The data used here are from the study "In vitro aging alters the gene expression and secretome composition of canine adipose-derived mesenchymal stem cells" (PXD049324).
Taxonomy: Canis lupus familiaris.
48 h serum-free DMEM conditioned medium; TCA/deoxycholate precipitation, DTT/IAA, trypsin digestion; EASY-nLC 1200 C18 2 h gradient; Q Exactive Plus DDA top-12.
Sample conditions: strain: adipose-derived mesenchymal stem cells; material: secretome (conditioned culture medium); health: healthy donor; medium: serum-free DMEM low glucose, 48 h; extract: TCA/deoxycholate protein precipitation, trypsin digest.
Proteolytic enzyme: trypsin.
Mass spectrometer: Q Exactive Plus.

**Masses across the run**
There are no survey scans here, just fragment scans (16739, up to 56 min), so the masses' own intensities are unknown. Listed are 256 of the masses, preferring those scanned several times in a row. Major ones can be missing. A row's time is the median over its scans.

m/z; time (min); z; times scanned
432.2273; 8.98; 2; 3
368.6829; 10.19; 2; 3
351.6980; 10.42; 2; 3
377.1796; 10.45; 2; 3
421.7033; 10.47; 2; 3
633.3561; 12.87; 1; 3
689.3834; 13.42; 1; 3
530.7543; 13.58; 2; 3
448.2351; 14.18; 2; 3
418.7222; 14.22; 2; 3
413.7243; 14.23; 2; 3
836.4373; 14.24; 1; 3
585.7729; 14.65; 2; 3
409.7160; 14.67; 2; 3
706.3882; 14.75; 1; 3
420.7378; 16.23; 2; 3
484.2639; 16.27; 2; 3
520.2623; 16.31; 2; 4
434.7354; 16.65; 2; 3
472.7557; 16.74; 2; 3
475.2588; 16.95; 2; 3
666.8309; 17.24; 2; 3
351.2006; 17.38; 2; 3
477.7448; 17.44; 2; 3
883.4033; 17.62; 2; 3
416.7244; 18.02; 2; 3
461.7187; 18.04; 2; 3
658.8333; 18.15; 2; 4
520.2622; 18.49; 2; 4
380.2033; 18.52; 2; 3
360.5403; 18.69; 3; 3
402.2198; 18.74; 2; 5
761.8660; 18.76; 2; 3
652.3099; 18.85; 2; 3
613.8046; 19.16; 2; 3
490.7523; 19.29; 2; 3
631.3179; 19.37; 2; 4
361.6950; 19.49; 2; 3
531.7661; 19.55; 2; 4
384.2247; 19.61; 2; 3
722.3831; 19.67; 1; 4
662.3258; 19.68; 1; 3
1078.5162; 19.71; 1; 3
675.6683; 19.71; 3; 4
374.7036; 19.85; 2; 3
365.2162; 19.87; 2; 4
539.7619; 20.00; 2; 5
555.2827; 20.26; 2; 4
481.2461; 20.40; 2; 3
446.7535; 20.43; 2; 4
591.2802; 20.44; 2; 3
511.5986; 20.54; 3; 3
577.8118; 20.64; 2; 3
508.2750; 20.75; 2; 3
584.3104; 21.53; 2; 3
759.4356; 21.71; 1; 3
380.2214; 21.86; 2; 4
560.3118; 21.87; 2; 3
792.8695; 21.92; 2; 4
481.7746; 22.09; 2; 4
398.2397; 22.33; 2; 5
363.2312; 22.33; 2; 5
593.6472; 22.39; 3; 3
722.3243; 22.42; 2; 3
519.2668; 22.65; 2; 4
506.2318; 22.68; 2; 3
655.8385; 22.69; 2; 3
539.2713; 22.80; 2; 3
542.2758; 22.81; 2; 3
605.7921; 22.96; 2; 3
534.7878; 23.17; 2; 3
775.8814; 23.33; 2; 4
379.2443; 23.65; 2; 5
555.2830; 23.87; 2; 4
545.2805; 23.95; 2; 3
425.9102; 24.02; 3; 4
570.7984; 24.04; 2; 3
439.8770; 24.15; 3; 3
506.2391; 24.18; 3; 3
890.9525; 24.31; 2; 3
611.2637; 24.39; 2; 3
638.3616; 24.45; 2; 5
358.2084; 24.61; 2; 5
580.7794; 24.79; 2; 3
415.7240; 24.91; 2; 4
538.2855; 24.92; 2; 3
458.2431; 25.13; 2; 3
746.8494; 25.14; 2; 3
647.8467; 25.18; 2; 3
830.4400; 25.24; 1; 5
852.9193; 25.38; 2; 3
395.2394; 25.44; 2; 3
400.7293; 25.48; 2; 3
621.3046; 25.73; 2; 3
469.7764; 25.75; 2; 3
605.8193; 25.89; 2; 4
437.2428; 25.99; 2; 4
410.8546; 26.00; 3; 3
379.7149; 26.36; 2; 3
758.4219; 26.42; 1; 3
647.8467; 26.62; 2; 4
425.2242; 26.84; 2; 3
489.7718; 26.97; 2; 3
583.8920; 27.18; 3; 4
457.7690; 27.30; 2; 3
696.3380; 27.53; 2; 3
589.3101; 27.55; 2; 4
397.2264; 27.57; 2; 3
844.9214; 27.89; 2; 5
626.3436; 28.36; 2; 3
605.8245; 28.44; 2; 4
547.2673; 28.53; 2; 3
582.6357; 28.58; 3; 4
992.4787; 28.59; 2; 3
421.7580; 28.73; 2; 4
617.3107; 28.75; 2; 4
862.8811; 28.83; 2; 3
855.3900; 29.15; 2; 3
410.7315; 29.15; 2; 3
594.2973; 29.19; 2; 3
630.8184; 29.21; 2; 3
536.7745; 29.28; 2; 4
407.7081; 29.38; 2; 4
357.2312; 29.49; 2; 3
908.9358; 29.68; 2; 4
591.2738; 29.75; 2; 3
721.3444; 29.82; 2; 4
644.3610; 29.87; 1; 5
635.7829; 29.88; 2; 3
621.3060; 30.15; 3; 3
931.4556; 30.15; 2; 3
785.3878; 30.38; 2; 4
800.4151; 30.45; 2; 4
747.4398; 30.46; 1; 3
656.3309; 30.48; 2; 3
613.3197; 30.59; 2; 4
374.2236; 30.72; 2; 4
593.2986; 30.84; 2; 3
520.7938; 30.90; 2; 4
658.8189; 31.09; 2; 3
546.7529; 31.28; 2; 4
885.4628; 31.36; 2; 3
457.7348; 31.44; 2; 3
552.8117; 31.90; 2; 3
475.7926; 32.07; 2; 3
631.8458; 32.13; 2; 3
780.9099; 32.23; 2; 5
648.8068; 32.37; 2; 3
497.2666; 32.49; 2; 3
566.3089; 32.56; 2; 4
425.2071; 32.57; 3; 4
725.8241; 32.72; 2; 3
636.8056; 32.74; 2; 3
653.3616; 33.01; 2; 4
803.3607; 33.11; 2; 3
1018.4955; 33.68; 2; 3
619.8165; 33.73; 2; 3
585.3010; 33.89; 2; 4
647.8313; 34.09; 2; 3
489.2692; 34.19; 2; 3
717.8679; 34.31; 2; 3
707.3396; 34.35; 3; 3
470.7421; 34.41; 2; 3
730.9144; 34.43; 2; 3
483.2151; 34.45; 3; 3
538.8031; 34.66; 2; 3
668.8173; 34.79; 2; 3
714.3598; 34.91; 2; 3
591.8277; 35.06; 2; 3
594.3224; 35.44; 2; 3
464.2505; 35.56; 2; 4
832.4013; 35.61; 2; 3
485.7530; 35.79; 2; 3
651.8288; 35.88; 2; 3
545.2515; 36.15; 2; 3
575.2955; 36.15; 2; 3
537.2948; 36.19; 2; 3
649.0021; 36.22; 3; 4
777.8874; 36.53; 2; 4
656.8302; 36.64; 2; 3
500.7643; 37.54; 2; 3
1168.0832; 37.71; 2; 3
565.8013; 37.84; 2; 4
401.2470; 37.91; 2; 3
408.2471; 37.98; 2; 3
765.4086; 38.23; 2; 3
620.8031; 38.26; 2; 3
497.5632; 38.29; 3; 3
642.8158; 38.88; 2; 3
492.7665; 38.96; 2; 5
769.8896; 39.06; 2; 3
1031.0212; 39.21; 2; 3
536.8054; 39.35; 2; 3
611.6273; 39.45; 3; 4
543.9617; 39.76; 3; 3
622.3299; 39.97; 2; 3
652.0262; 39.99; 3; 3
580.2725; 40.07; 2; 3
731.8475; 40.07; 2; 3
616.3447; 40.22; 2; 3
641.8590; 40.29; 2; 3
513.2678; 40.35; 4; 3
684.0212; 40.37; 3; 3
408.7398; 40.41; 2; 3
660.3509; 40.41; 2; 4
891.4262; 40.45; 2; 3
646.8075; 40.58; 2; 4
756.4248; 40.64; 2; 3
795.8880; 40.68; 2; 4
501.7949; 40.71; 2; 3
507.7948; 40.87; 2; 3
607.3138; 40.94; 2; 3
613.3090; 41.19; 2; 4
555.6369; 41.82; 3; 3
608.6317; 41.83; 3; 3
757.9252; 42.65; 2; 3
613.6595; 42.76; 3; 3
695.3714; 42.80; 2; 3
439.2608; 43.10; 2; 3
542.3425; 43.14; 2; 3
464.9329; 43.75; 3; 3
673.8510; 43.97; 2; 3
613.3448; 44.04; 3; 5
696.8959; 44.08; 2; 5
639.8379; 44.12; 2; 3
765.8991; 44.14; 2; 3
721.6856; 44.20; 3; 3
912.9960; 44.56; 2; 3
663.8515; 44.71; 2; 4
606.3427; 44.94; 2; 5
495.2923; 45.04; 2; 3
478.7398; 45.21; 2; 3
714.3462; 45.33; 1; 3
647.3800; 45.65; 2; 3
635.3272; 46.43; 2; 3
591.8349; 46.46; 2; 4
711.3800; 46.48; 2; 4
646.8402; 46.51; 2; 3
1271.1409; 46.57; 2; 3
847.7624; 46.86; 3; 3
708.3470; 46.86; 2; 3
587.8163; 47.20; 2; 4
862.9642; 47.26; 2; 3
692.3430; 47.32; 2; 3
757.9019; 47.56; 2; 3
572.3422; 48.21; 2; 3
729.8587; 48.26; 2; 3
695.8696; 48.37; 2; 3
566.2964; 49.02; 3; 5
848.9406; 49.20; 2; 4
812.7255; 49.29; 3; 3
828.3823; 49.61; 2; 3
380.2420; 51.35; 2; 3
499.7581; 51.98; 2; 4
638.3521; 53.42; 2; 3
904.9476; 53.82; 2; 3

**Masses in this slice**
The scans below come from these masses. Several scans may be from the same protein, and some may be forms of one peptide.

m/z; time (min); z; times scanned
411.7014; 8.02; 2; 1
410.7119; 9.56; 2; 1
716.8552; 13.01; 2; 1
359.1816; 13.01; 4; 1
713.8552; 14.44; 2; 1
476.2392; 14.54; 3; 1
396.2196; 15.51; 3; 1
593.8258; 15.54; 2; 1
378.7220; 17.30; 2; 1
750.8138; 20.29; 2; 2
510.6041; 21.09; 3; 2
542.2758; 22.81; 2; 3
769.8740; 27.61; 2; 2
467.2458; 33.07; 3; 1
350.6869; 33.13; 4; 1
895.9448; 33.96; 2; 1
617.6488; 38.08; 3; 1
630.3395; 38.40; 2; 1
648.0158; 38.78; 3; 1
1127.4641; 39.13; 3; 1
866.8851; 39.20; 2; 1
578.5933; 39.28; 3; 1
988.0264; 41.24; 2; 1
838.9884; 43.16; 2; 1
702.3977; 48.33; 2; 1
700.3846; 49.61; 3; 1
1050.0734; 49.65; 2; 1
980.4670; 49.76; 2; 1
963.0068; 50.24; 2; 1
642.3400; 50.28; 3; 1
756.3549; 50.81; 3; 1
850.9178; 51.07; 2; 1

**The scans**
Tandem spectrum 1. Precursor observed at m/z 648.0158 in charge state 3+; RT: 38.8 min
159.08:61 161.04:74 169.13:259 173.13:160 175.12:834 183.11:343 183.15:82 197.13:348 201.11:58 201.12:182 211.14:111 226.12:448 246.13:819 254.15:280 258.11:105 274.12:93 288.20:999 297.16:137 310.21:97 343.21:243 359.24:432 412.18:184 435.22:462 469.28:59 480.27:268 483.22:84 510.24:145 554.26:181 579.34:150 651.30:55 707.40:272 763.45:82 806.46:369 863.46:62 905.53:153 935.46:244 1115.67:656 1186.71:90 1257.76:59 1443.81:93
Marked peaks:
175.12: y1
183.15: internal-LP-CO
211.14: internal-LP
226.12: internal-PQ
246.13: a2
258.11: internal-ADA
274.12: b2
297.16: internal-PQA
310.21: internal-PLV
343.21: y3
412.18: internal-PQAD
480.27: y4
483.22: internal-PQADA
554.26: internal-PQADAA
579.34: y5
707.40: y6
806.46: y7
905.53: y8
1115.67: y10
1186.71: y11
1443.81: y14
Match: C[Carbamidomethyl]LPQADAAPLVVQVHPAR, probability 99%

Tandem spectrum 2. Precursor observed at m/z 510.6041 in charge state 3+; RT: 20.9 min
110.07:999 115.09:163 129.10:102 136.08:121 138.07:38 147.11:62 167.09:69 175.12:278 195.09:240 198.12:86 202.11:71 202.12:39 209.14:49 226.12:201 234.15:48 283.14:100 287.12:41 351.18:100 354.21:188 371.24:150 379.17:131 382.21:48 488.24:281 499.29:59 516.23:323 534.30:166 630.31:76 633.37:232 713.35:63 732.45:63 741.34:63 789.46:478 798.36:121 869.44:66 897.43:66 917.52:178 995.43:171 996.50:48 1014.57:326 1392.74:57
Marked peaks:
110.07: imm. H
136.08: imm. Y
167.09: a2
175.12: y1
195.09: b2
198.12: internal-PQ-CO
226.12: internal-PQ
283.14: internal-PQG
351.18: a4
354.21: y3-NH3
371.24: y3
379.17: b4
382.21: internal-PQGV
488.24: a5
516.23: b5
534.30: y4
633.37: y5
713.35: a7
732.45: y6
741.34: b7
789.46: y7
798.36: b8
869.44: a9
897.43: b9
917.52: y8
996.50: b10
1014.57: y9
1392.74: y13
Match: HGPSHPQGVVYPVR, probability 99%

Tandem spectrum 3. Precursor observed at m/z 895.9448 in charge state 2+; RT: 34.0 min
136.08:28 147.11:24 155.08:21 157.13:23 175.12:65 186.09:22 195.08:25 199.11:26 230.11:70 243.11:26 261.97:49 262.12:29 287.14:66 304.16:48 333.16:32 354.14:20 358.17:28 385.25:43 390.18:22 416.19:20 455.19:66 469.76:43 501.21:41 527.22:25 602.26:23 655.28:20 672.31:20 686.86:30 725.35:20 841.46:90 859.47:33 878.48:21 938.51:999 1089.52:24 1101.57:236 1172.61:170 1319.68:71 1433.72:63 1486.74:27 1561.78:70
Marked peaks:
136.08: imm. Y
155.08: internal-PG
175.12: y1
186.09: internal-QG
230.11: b2
243.11: internal-GAN
262.12: internal-NF
287.14: b3
333.16: internal-ANF
358.17: b4
385.25: y3
390.18: internal-GANF
455.19: b5-NH3
469.76: y9++
602.26: b6-NH3
672.31: b7-H2O
841.46: y8
938.51: y9
1101.57: y10
1172.61: y11
1319.68: y12
1433.72: y13
1486.74: y14-H2O
1561.78: y15
Match: TQGANFAYPPGSSQPIR, probability 99%

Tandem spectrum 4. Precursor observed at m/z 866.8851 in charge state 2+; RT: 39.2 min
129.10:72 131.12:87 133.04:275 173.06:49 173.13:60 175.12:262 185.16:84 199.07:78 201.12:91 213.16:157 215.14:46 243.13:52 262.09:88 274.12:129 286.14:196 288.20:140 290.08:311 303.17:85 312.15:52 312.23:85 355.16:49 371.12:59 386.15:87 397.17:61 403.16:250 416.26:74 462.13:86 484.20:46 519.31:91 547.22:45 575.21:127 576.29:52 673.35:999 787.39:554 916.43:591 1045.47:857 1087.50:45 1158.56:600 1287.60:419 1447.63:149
Marked peaks:
133.04: imm. C(cam)
173.06: b2
175.12: y1
215.14: internal-EL-CO
243.13: internal-EL
262.09: internal-C[Carbamidomethyl]E-CO
274.12: internal-LC[Carbamidomethyl]
286.14: b3
288.20: y2
290.08: internal-C[Carbamidomethyl]E
386.15: internal-PC[Carbamidomethyl]Q
403.16: internal-LC[Carbamidomethyl]E
416.26: y3
547.22: a5
575.21: b5
576.29: y4
673.35: y5
787.39: y6
916.43: y7
1045.47: y8
1158.56: y9
1287.60: y10
1447.63: y11
Match: GDLC[Carbamidomethyl]ELEENPC[Carbamidomethyl]QLR, probability 99%

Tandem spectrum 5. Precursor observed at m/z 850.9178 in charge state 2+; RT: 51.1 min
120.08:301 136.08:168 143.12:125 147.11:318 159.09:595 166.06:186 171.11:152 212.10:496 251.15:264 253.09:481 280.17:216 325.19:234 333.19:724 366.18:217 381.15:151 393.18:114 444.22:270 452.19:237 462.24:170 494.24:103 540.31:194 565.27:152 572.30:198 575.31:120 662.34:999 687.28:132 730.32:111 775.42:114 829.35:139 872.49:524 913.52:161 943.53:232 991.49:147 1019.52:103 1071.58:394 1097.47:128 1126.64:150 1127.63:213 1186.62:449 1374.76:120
Marked peaks:
147.11: y1
159.09: imm. W
251.15: internal-IH
253.09: internal-HD
333.19: y2
366.18: internal-IHD
381.15: internal-HDGA
444.22: y3-H2O
462.24: y3
575.31: y4
662.34: y5
687.28: b6
775.42: y14++
829.35: b8
872.49: y7
943.53: y8
1071.58: y10
1186.62: y11
Match: C[Trioxidation]LIHDGAAPISLEWK, probability 90%

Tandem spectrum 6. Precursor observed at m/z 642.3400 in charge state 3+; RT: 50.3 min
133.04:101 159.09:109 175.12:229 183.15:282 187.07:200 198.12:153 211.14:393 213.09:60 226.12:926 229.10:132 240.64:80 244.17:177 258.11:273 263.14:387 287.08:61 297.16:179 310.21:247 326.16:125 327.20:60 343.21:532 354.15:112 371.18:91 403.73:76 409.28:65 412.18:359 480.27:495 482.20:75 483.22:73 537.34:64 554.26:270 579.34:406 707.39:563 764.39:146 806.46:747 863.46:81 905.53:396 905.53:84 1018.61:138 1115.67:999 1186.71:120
Relative to scan 1, this peptide measures about 17.03 Da lighter. Recurring here: that scan's y3, y4, y5, y6, y7, y8, y10 and y11.
Marked peaks:
175.12: y1
183.15: internal-LP-CO
187.07: internal-AD
198.12: internal-PQ-CO
211.14: internal-LP
226.12: internal-PQ
229.10: a2
240.64: y4++
258.11: internal-ADA
297.16: internal-PQA
310.21: internal-PLV
326.16: a3
327.20: internal-VVQ
343.21: y3
354.15: b3
403.73: y7++
409.28: internal-PLVV
412.18: internal-PQAD
480.27: y4
482.20: b4
483.22: internal-PQADA
537.34: internal-PLVVQ
554.26: internal-PQADAA
579.34: y5
707.39: y6
806.46: y7
905.53: y8
1018.61: y9
1115.67: y10
1186.71: y11
Match: C[Pyro-carbamidomethyl]LPQADAAPLVVQVHPAR, probability 70%

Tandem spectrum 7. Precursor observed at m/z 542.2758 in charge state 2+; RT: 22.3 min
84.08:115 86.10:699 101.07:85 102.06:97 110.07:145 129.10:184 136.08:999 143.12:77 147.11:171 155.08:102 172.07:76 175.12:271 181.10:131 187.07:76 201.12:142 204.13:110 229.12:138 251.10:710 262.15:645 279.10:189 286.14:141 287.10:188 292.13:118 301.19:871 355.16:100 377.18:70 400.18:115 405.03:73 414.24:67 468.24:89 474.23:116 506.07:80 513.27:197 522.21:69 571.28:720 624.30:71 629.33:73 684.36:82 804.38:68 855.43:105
Marked peaks:
86.10: imm. L/I
172.07: internal-GN
175.12: y1
201.12: a2
229.12: b2
262.15: y2
286.14: b3
287.10: internal-DGN
377.18: y3
400.18: b4
474.23: y4
513.27: b5
571.28: y5
684.36: y6
855.43: y8
Match: LDGNLPPDSR, probability 99%

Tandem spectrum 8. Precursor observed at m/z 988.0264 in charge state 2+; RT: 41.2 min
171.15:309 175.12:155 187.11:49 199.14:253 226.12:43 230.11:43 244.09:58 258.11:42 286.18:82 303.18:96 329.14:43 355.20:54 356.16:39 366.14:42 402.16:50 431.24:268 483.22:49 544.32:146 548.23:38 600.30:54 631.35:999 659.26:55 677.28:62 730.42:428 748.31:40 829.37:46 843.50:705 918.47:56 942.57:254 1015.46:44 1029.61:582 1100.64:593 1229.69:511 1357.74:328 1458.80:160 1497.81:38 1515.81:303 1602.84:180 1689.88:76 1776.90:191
Marked peaks:
171.15: a2
175.12: y1
187.11: internal-VS
199.14: b2
230.11: internal-TQ
258.11: internal-QE
286.18: b3
303.18: y2
329.14: internal-QEA
355.20: b4-H2O
431.24: y3
544.32: y4
600.30: b7-H2O
631.35: y5
730.42: y6
843.50: y7
942.57: y8
1015.46: b11-H2O
1029.61: y9
1100.64: y10
1229.69: y11
1357.74: y12
1458.80: y13
1497.81: y14-H2O
1515.81: y14
1602.84: y15
1689.88: y16
1776.90: y17
Match: VVSSSGTQEASVLVSIQQR, probability 99%

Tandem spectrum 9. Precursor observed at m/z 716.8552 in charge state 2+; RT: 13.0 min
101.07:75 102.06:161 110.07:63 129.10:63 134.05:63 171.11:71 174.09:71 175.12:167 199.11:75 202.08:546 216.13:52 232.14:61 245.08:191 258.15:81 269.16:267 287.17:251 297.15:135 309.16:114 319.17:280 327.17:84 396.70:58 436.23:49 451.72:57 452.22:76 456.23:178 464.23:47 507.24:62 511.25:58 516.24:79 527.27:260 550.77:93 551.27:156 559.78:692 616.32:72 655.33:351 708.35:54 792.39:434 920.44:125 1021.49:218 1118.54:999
Marked peaks:
101.07: imm. Q
110.07: imm. H
171.11: internal-PT-CO
174.09: a3
175.12: y1
199.11: internal-PT
202.08: b3
258.15: internal-GSL
297.15: b4-H2O
309.16: internal-PTQ-H2O
319.17: y3
327.17: internal-PTQ
396.70: y7++
451.72: y8-H2O++
452.22: y8-NH3++
456.23: y4
464.23: internal-PTQH
511.25: y9++
527.27: y5
550.77: y10-H2O++
551.27: y10-NH3++
559.78: y10++
616.32: y11++
655.33: y6
708.35: prec-NH3++
792.39: y7
920.44: y8
1021.49: y9
1118.54: y10
Match: GGSLPTQHQAHGSR, probability 99%

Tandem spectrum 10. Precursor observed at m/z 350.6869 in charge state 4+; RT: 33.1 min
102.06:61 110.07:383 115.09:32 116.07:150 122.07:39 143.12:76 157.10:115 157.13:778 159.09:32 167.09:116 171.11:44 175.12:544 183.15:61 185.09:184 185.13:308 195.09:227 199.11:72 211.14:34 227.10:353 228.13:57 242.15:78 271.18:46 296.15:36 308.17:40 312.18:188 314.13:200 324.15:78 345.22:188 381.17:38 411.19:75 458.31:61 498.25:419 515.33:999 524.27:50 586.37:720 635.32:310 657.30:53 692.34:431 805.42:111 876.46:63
Marked peaks:
102.06: imm. E
110.07: imm. H
157.10: a2
159.09: imm. W
175.12: y1
185.09: b2
242.15: internal-ALG
308.17: internal-LGH
312.18: y2
314.13: b3
381.17: internal-GHW
411.19: b4
498.25: y3
524.27: b5
635.32: y4
692.34: y5
805.42: y6
876.46: y7
Match: SPEPLALGHWHR, probability 99%

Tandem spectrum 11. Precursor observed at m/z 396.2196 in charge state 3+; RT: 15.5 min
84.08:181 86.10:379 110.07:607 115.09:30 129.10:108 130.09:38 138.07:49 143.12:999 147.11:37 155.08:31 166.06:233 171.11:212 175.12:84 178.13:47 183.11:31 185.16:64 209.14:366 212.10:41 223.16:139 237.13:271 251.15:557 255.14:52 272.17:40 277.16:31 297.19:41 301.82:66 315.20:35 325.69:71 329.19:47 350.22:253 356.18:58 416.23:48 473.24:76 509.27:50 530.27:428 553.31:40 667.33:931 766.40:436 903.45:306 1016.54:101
Marked peaks:
86.10: imm. L/I
110.07: imm. H
143.12: a2
155.08: internal-GP
171.11: b2
175.12: y1
209.14: internal-HV-CO
223.16: internal-LH-CO
237.13: internal-HV
251.15: internal-LH
255.14: y2-NH3
272.17: y2
301.82: y9+++
329.19: y3
350.22: internal-VLH
416.23: y4
473.24: y5
530.27: y6
667.33: y7
766.40: y8
903.45: y9
1016.54: y10
Match: AVLHVHGGSGPR, probability 99%

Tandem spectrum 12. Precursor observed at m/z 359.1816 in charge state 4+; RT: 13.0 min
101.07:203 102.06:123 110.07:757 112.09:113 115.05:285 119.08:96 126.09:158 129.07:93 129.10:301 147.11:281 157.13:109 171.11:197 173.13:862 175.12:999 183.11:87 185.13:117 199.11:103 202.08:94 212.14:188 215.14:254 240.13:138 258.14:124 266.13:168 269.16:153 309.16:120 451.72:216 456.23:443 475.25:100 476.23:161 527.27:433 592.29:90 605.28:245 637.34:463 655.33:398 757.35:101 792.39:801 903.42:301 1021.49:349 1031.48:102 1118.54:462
Marked peaks:
101.07: imm. Q
110.07: imm. H
112.09: imm. R-NH3
115.05: b2
171.11: internal-PT-CO
175.12: y1
199.11: internal-PT
202.08: b3
240.13: internal-GSL-H2O
258.14: internal-GSL
266.13: internal-QH
451.72: y8-H2O++
456.23: y4
527.27: y5
592.29: internal-PTQHQ
655.33: y6
792.39: y7
903.42: y8-NH3
1021.49: y9
1118.54: y10
Match: GGSLPTQHQAHGSR picked at isotope +1, probability 99%

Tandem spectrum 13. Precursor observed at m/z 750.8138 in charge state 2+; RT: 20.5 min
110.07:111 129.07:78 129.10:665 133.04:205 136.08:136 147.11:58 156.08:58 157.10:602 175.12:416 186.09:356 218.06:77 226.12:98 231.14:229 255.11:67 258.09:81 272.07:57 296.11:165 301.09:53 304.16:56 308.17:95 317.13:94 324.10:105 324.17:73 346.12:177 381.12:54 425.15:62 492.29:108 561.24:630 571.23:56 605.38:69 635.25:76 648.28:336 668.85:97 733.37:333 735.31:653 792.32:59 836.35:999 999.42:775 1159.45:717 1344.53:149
Marked peaks:
129.10: a2
133.04: imm. C(cam)
136.08: imm. Y
157.10: b2
175.12: y1
186.09: internal-GQ
258.09: internal-PC[Carbamidomethyl]
296.11: internal-C[Carbamidomethyl]Y-CO
304.16: y2
324.10: internal-C[Carbamidomethyl]Y
324.17: b4-H2O
346.12: internal-GQC[Carbamidomethyl]
425.15: internal-C[Carbamidomethyl]YT
561.24: y4
571.23: y9-H2O++
635.25: y10-H2O++
648.28: y5
735.31: y6
836.35: y7
999.42: y8
1159.45: y9
1344.53: y11
Match: GVGQC[Carbamidomethyl]YTSSPC[Carbamidomethyl]ER, probability 99%

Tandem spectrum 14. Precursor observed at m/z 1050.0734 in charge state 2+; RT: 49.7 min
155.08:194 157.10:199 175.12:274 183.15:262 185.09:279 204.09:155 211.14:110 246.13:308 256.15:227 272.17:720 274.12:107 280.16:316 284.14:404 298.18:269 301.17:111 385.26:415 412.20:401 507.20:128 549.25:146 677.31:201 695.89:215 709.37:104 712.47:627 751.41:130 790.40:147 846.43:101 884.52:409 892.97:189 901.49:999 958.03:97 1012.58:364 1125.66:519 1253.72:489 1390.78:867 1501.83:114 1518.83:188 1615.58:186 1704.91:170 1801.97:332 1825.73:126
Marked peaks:
157.10: a2
175.12: y1
183.15: internal-PL-CO
185.09: b2
211.14: internal-PL
256.15: internal-PW-CO
272.17: y2
280.16: b3-H2O
284.14: internal-PW
298.18: b3
385.26: y3
412.20: internal-PWQ
549.25: internal-PWQH
677.31: internal-PWQHQ
695.89: y12++
709.37: b6
712.47: y6
751.41: y13-NH3++
790.40: internal-PWQHQL
846.43: b7
884.52: y8
892.97: y15-NH3++
901.49: y15++
958.03: y16++
1012.58: y9
1125.66: y10
1253.72: y11
1390.78: y12
1518.83: y13
1704.91: y14
1801.97: y15
Match: SPLPWQHQLQGDTLIIPR, probability 99%

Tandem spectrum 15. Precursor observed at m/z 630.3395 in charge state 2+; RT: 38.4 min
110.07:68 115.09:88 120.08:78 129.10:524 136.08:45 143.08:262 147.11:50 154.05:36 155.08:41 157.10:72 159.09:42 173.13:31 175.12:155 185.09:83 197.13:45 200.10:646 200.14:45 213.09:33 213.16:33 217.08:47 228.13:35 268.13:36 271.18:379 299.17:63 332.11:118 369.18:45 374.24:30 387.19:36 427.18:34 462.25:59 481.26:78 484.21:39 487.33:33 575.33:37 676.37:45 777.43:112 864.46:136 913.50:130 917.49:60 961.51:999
Marked peaks:
115.09: a2
129.10: internal-GV-CO
143.08: b2
157.10: internal-GV
159.09: imm. W
175.12: y1
185.09: internal-PS
197.13: internal-VP
200.10: b3
228.13: internal-AGV
271.18: a4
299.17: b4
387.19: internal-PSTT
462.25: y3
481.26: y8++
575.33: y4
676.37: y5
777.43: y6
864.46: y7
961.51: y8
Match: AAGVPSTTITWR, probability 99%

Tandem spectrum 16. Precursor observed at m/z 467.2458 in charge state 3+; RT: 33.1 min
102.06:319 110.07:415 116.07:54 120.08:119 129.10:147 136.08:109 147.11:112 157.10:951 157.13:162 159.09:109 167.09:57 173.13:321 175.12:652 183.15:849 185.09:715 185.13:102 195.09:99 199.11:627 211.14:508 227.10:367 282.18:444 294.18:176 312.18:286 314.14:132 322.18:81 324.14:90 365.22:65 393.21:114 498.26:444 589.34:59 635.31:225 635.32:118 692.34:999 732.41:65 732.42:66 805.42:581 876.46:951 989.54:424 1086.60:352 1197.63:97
Same neutral mass as scan 10, at another charge and at about the same time. Shared peaks include that scan's b3, y1, y2, y3, y4, y5, y6 and y7.
Marked peaks:
102.06: imm. E
110.07: imm. H
157.10: a2
157.13: internal-LA-CO
159.09: imm. W
167.09: internal-GH-CO
175.12: y1
183.15: internal-PL-CO
185.09: b2
185.13: internal-LA
195.09: internal-GH
199.11: internal-PE-CO
211.14: internal-PL
227.10: internal-PE
282.18: internal-PLA
312.18: y2
314.14: b3
324.14: internal-HW
498.26: y3
589.34: internal-PLALGH
635.32: y4
692.34: y5
805.42: y6
876.46: y7
989.54: y8
1086.60: y9
1197.63: y10-H2O
Match: SPEPLALGHWHR, probability 99%

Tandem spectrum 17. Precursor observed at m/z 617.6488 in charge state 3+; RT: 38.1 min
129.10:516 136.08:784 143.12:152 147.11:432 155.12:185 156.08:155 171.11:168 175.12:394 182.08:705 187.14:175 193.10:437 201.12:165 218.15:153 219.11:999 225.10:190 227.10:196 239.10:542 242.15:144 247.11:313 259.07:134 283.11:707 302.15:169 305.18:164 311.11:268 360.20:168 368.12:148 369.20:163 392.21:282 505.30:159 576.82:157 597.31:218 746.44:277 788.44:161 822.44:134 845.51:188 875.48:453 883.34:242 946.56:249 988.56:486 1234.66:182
Marked peaks:
129.10: y1-H2O
136.08: imm. Y
147.11: y1
201.12: y2-NH3
218.15: y2
247.11: b2-CH4SO
283.11: a2
305.18: y3
311.11: b2
368.12: b3
392.21: y4
505.30: y5
576.82: y11-H2O++
746.44: y7
845.51: y8
946.56: y9
Match: M[Oxidation]YGVVDSHTVLQISSAK, probability 99%

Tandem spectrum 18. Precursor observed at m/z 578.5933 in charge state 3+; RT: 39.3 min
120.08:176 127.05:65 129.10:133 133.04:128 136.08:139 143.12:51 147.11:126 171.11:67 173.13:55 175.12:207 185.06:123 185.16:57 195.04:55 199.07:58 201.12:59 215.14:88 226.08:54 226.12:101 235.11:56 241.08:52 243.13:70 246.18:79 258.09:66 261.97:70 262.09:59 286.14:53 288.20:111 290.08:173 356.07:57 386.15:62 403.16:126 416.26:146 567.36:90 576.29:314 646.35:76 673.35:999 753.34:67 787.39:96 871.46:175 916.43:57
Marked peaks:
133.04: imm. C(cam)
175.12: y1
215.14: internal-EL-CO
243.13: internal-EL
258.09: internal-PC[Carbamidomethyl]
262.09: internal-C[Carbamidomethyl]E-CO
286.14: b3
288.20: y2
290.08: internal-C[Carbamidomethyl]E
386.15: internal-PC[Carbamidomethyl]Q
403.16: internal-LC[Carbamidomethyl]E
416.26: y3
576.29: y4
673.35: y5
787.39: y6
916.43: y7
Match: GDLC[Carbamidomethyl]ELEENPC[Carbamidomethyl]QLR picked at isotope +1, probability 99%

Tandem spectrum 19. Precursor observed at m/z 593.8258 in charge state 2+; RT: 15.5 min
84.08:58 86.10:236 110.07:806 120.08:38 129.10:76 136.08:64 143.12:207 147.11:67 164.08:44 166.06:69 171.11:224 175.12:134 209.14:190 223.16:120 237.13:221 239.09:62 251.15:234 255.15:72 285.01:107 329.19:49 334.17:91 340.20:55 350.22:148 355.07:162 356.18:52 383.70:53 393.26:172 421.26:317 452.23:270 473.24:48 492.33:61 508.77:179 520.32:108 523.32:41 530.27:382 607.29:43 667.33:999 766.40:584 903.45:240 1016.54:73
Same neutral mass as scan 11, in a different charge state and at about the same time. Shared peaks include scan 11's y1, y3, y5, y6, y7, y8, y9 and y10.
Marked peaks:
86.10: imm. L/I
110.07: imm. H
143.12: a2
171.11: b2
175.12: y1
209.14: internal-HV-CO
223.16: internal-LH-CO
237.13: internal-HV
251.15: internal-LH
255.15: y2-NH3
329.19: y3
334.17: y7++
350.22: internal-VLH
383.70: y8++
393.26: a4
421.26: b4
452.23: y9++
473.24: y5
492.33: a5
508.77: y10++
520.32: b5
530.27: y6
667.33: y7
766.40: y8
903.45: y9
1016.54: y10
Match: AVLHVHGGSGPR, probability 99%

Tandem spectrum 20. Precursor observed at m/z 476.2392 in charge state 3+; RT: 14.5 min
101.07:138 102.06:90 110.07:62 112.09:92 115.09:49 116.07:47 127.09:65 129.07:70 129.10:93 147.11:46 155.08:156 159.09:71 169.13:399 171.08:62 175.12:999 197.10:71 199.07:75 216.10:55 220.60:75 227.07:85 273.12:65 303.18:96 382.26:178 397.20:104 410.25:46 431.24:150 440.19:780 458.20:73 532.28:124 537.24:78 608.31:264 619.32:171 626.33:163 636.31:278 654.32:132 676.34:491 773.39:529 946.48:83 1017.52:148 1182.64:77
Marked peaks:
101.07: imm. Q
102.06: a1
112.09: imm. R-NH3
127.09: internal-PG-CO
155.08: internal-PG
175.12: y1
220.60: b4-H2O++
227.07: b2-H2O
303.18: y2
410.25: internal-GRPV
431.24: y3
440.19: b4-H2O
458.20: b4
532.28: y4
537.24: b5-H2O
619.32: y5
626.33: a6
636.31: b6-H2O
654.32: b6
676.34: y6
773.39: y7
1182.64: y11
Match: EDGRPVPGSTQQR, probability 99%

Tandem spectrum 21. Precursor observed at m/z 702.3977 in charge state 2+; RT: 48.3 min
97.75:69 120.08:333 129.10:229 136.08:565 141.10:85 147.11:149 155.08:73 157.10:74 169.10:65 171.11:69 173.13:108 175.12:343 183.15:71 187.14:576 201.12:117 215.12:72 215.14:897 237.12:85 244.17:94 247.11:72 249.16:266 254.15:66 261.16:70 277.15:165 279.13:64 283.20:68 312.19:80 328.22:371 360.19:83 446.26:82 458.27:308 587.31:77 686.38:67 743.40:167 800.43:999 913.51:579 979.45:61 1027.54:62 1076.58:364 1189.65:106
Marked peaks:
129.10: internal-GV-CO
136.08: imm. Y
157.10: internal-GV
171.11: internal-LG
175.12: y1
187.14: a2
215.14: b2
249.16: internal-LY-CO
277.15: internal-LY
328.22: b3
458.27: y4
587.31: y5
686.38: y6
743.40: y7
800.43: y8
913.51: y9
1076.58: y10
1189.65: y11
Match: TLLYLGGVEPSVR, probability 99%

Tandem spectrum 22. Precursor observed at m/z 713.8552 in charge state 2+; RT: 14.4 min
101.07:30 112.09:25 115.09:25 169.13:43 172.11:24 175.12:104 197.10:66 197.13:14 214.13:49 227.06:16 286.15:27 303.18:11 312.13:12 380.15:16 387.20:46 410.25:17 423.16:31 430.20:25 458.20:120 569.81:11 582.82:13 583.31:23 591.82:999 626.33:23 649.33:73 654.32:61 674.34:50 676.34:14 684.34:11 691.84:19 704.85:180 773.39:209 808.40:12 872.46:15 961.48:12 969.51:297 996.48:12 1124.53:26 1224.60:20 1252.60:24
The same neutral mass as scan 20, at another charge and at about the same time. Recurring here: that scan's b4, b6, y1, y2, y6 and y7.
Marked peaks:
101.07: imm. Q
112.09: imm. R-NH3
169.13: internal-PV-CO
175.12: y1
197.13: internal-PV
214.13: internal-GR
227.06: b2-H2O
286.15: y2-NH3
303.18: y2
387.20: y7++
410.25: internal-GRPV
430.20: a4
458.20: b4
582.82: y11-H2O++
583.31: y11-NH3++
591.82: y11++
626.33: a6
649.33: y12++
654.32: b6
676.34: y6
704.85: prec-H2O++
773.39: y7
808.40: b8
872.46: y8
969.51: y9
996.48: b10
1124.53: b11
1224.60: a12
1252.60: b12
Match: EDGRPVPGSTQQR, probability 99%

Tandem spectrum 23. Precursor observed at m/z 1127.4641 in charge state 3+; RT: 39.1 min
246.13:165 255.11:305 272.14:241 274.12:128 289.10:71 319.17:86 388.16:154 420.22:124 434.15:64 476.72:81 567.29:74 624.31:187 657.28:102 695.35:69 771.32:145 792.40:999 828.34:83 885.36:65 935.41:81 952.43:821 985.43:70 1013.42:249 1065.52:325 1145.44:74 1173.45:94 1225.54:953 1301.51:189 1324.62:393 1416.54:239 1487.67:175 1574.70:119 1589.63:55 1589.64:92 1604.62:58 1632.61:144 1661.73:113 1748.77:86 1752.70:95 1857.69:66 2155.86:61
Marked peaks:
246.13: internal-C[Carbamidomethyl]I-CO
255.11: b2-NH3
272.14: b2
274.12: internal-C[Carbamidomethyl]I
289.10: internal-C[Carbamidomethyl]Q
319.17: y3
420.22: y4
434.15: internal-C[Carbamidomethyl]IC[Carbamidomethyl]
476.72: y9++
567.29: y5
624.31: y6
657.28: b5
695.35: y7
771.32: b6
792.40: y8
828.34: b7
885.36: b8
935.41: y9-NH3
952.43: y9
985.43: a9
1013.42: b9
1065.52: y10
1173.45: b10
1225.54: y11
1301.51: b11
1324.62: y12
1416.54: b12
1487.67: y13
1574.70: y14
1604.62: a14
1632.61: b14
1661.73: y15
1748.77: y16
Match: DRPC[Carbamidomethyl]QNGGQC[Carbamidomethyl]QDSESSSYVC[Carbamidomethyl]IC[Carbamidomethyl]PAGFTGSR, probability 99%

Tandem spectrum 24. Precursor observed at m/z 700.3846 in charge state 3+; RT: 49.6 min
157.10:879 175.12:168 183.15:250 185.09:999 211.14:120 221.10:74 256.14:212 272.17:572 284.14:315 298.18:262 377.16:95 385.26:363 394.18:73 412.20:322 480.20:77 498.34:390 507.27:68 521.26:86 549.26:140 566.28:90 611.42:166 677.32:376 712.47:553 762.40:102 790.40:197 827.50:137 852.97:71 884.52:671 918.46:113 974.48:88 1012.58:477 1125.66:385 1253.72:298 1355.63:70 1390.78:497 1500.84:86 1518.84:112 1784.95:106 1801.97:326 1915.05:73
Same neutral mass as scan 14, at another charge and at about the same time. The peaks in common include that scan's y6, y8, y9, y10, y11, y12, y13 and y15.
Marked peaks:
157.10: a2
175.12: y1
183.15: internal-PL-CO
185.09: b2
211.14: internal-PL
256.14: internal-PW-CO
272.17: y2
284.14: internal-PW
298.18: b3
385.26: y3
394.18: internal-QHQ
412.20: internal-PWQ
498.34: y4
507.27: internal-QHQL
549.26: internal-PWQH
611.42: y5
677.32: internal-PWQHQ
712.47: y6
790.40: internal-PWQHQL
827.50: y7
852.97: y14++
884.52: y8
974.48: b8
1012.58: y9
1125.66: y10
1253.72: y11
1390.78: y12
1500.84: y13-H2O
1518.84: y13
1784.95: y15-NH3
1801.97: y15
1915.05: y16
Match: SPLPWQHQLQGDTLIIPR, probability 99%

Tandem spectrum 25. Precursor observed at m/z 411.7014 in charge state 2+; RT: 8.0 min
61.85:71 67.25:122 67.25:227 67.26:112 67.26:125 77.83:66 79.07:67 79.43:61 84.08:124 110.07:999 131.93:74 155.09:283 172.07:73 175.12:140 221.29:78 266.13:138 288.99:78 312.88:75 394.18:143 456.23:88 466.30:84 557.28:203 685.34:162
Marked peaks:
110.07: imm. H
175.12: y1
266.13: b2
456.23: y4
557.28: y5
685.34: y6
Match: HQTHGSR, probability 98%

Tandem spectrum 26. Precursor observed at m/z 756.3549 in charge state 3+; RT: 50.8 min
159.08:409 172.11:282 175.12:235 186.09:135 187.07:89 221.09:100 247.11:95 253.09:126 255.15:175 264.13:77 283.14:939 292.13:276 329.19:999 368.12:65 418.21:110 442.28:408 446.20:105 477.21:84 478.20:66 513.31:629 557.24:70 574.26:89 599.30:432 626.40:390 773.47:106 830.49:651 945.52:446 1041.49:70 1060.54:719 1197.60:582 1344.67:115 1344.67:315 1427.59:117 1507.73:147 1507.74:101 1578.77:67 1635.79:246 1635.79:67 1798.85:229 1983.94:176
Marked peaks:
159.08: a2
175.12: y1
186.09: internal-GQ
187.07: b2
221.09: internal-YG
253.09: internal-HD
264.13: internal-QY-CO
283.14: internal-PGQ
292.13: internal-QY
329.19: y3
368.12: internal-HDD
442.28: y4
446.20: internal-PGQY
513.31: y5
599.30: y11++
626.40: y6
773.47: y7
830.49: y8
945.52: y9
1060.54: y10
1197.60: y11
1344.67: y12
1507.73: y13
1578.77: y14
1635.79: y15
1798.85: y16
1983.94: y18
Match: DAPGQYGAYFHDDGFLALPGR, probability 99%

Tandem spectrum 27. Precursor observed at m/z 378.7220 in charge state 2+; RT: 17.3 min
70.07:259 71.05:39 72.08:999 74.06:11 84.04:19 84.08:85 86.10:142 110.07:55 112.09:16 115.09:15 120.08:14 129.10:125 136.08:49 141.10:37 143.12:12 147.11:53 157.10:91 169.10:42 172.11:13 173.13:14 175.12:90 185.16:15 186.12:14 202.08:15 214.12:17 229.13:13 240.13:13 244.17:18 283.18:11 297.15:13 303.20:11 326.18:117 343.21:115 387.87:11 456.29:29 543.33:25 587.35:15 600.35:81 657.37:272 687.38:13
Marked peaks:
70.07: imm. P
72.08: imm. V
86.10: imm. L/I
112.09: imm. R-NH3
129.10: a2
141.10: internal-PA-CO
157.10: b2
169.10: internal-PA
175.12: y1
186.12: a3
202.08: internal-GGS
214.12: b3
229.13: y2-NH3
326.18: y3-NH3
343.21: y3
456.29: y4
543.33: y5
600.35: y6
657.37: y7
Match: VGGSLPAR, probability 99%

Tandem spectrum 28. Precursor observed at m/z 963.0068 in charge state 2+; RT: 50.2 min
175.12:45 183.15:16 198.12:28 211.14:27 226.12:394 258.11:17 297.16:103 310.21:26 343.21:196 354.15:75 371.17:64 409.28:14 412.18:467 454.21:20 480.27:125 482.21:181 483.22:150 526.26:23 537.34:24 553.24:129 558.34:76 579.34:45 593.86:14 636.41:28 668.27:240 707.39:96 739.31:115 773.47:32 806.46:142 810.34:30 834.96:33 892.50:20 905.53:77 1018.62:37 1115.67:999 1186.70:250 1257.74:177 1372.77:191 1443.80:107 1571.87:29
Compared with scan 1, this peptide measures about 17.03 Da lighter. Shared peaks include that scan's y4, y5, y6, y7, y8, y10, y11 and y14.
Marked peaks:
175.12: y1
183.15: internal-LP-CO
198.12: internal-PQ-CO
211.14: internal-LP
226.12: internal-PQ
258.11: internal-ADA
297.16: internal-PQA
310.21: internal-PLV
343.21: y3
354.15: b3
409.28: internal-PLVV
412.18: internal-PQAD
454.21: a4
480.27: y4
482.21: b4
483.22: internal-PQADA
537.34: internal-PLVVQ
553.24: b5
558.34: y10++
579.34: y5
593.86: y11++
636.41: internal-PLVVQV
668.27: b6
707.39: y6
739.31: b7
806.46: y7
810.34: b8
834.96: y16++
905.53: y8
1018.62: y9
1115.67: y10
1186.70: y11
1257.74: y12
1372.77: y13
1443.80: y14
1571.87: y15
Match: C[Pyro-carbamidomethyl]LPQADAAPLVVQVHPAR, probability 75%

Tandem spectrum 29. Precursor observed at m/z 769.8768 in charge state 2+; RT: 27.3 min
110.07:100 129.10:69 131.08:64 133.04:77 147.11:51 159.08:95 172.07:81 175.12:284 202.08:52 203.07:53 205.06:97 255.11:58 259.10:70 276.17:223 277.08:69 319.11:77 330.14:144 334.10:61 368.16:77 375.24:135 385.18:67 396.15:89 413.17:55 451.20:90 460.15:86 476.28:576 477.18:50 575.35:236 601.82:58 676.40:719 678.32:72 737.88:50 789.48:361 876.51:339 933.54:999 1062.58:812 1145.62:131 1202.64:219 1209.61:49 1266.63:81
Marked peaks:
131.08: a2
159.08: b2
172.07: internal-NG
175.12: y1
202.08: internal-SN
205.06: internal-GM[Oxidation]
255.11: b3-H2O
259.10: internal-SNG
276.17: y2
277.08: internal-M[Oxidation]E
319.11: internal-NGM[Oxidation]
330.14: b4
334.10: internal-GM[Oxidation]E
375.24: y3
413.17: b5-CH4SO
460.15: b5-NH3
476.28: y4
477.18: b5
575.35: y5
676.40: y6
737.88: prec-CH4SO++
789.48: y7
876.51: y8
933.54: y9
1062.58: y10
1145.62: y11-CH4SO
1202.64: y12-CH4SO
1209.61: y11
1266.63: y12
Match: ASNGM[Oxidation]EGSITVTVTR, probability 99%

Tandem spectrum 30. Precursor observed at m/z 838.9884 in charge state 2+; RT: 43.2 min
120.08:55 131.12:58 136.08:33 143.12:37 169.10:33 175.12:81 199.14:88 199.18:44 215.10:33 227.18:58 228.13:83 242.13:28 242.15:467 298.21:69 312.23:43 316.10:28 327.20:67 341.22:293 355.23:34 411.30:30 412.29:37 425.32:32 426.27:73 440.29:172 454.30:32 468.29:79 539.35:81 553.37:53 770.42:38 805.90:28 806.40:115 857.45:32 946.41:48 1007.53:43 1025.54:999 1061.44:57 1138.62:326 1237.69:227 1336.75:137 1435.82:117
Marked peaks:
169.10: internal-PA
175.12: y1
199.14: internal-VV
228.13: internal-QV
242.15: b2
298.21: internal-VVV
312.23: internal-VVL
327.20: internal-QVV
341.22: b3
411.30: internal-VVVL
412.29: a4
426.27: internal-QVVV
440.29: b4
468.29: y4
539.35: b5
770.42: y8
857.45: y9
1007.53: y11-H2O
1025.54: y11
1138.62: y12
1237.69: y13
1336.75: y14
1435.82: y15
Match: IQVVVLPASGASSPPVR, probability 99%

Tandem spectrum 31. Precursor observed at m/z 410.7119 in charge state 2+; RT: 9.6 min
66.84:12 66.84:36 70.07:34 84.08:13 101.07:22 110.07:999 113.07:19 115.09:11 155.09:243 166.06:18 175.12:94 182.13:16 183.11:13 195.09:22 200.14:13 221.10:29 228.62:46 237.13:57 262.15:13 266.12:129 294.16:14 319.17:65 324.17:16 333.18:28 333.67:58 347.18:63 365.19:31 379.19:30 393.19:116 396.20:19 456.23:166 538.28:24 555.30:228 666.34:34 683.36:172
Marked peaks:
101.07: imm. Q
110.07: imm. H
175.12: y1
195.09: internal-HG
228.62: y4++
237.13: internal-VH
262.15: y2
266.12: b2
294.16: internal-VHG
319.17: y3
333.18: y6-H2O++
333.67: y6-NH3++
347.18: b3-H2O
365.19: b3
456.23: y4
538.28: y5-NH3
555.30: y5
666.34: y6-NH3
683.36: y6
Match: HQVHGSR, probability 99%

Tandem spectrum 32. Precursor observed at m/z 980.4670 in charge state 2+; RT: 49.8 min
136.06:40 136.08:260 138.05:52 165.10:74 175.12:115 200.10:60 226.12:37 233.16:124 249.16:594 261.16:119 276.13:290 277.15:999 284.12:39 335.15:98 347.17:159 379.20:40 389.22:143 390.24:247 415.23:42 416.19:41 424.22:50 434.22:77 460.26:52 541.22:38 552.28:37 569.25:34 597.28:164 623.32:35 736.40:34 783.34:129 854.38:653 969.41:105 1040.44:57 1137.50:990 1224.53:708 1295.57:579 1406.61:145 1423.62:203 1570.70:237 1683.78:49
Marked peaks:
136.08: imm. Y
175.12: y1
200.10: internal-QA
233.16: internal-IF-CO
249.16: a2
261.16: internal-IF
276.13: internal-FQ
277.15: b2
284.12: internal-PAD
335.15: y2
347.17: internal-FQA
389.22: internal-IFQ
390.24: b3
424.22: internal-YIF
434.22: y3
460.26: internal-IFQA
541.22: internal-PADAGE
552.28: internal-YIFQ
569.25: y10++
597.28: y4
736.40: b6
783.34: y6
854.38: y7
969.41: y8
1040.44: y9
1137.50: y10
1224.53: y11
1295.57: y12
1406.61: y13-NH3
1423.62: y13
1570.70: y14
1683.78: y15
Match: LYIFQASPADAGEYVC[Carbamidomethyl]R, probability 99%

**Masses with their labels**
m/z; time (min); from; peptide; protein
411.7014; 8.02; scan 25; HQTHGSR; HSPG2
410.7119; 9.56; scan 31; HQVHGSR; HSPG2
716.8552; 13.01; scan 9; GGSLPTQHQAHGSR; HSPG2
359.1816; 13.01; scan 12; GGSLPTQHQAHGSR picked at isotope +1; HSPG2
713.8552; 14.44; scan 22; EDGRPVPGSTQQR; HSPG2
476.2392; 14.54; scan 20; EDGRPVPGSTQQR; HSPG2
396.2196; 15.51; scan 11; AVLHVHGGSGPR; HSPG2
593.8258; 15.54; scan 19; AVLHVHGGSGPR; HSPG2
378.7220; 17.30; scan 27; VGGSLPAR; HSPG2
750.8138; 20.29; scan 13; GVGQC[Carbamidomethyl]YTSSPC[Carbamidomethyl]ER; HSPG2
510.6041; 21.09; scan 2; HGPSHPQGVVYPVR; HSPG2
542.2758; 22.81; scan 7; LDGNLPPDSR; HSPG2
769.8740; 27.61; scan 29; ASNGM[Oxidation]EGSITVTVTR; HSPG2
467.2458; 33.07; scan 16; SPEPLALGHWHR; HSPG2
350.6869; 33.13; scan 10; SPEPLALGHWHR; HSPG2
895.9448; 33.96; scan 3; TQGANFAYPPGSSQPIR; HSPG2
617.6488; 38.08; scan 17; M[Oxidation]YGVVDSHTVLQISSAK; HSPG2
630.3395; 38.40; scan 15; AAGVPSTTITWR; HSPG2
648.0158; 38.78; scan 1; C[Carbamidomethyl]LPQADAAPLVVQVHPAR; HSPG2
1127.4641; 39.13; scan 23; DRPC[Carbamidomethyl]QNGGQC[Carbamidomethyl]QDSESSSYVC[Carbamidomethyl]IC[Carbamidomethyl]PAGFTGSR; HSPG2
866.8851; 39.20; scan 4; GDLC[Carbamidomethyl]ELEENPC[Carbamidomethyl]QLR; HSPG2
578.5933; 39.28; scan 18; GDLC[Carbamidomethyl]ELEENPC[Carbamidomethyl]QLR picked at isotope +1; HSPG2
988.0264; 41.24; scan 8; VVSSSGTQEASVLVSIQQR; HSPG2
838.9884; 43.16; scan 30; IQVVVLPASGASSPPVR; HSPG2
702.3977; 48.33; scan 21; TLLYLGGVEPSVR; HSPG2
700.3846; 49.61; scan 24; SPLPWQHQLQGDTLIIPR; HSPG2
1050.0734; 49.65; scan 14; SPLPWQHQLQGDTLIIPR; HSPG2
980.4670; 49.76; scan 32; LYIFQASPADAGEYVC[Carbamidomethyl]R; HSPG2
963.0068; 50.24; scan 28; C[Pyro-carbamidomethyl]LPQADAAPLVVQVHPAR (uncertain); HSPG2, if the peptide is right
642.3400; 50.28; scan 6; C[Pyro-carbamidomethyl]LPQADAAPLVVQVHPAR (uncertain); HSPG2, if the peptide is right
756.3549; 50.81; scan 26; DAPGQYGAYFHDDGFLALPGR; HSPG2
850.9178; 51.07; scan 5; C[Trioxidation]LIHDGAAPISLEWK; HSPG2

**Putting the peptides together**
- Scans 1, 2, 3, 4, 5, 7, 8, 9, 10, 11, 12, 13, 14, 15, 16, 17, 18, 19, 20, 21, 22, 23, 24, 25, 26, 27, 29, 30, 31 and 32: 24 peptides of Basement membrane-specific heparan sulfate proteoglycan core protein (HSPG2, A0A8C0M575). These scans cover residues 1590-1607, 1635-1647, 1868-1879, 1901-1912, 1960-1976, 2231-2279, 2416-2422, 2440-2472, 2602-2615, 2904-2910, 2978-2992, 3094-3110, 3184-3201, 3269-3276, 3545-3554, 3790-3819, 3944-3955, 3990-4002, 4038-4050, 4077-4090 and 4133-4153 of its 4392 residues. Scans 6 and 28 may belong here too.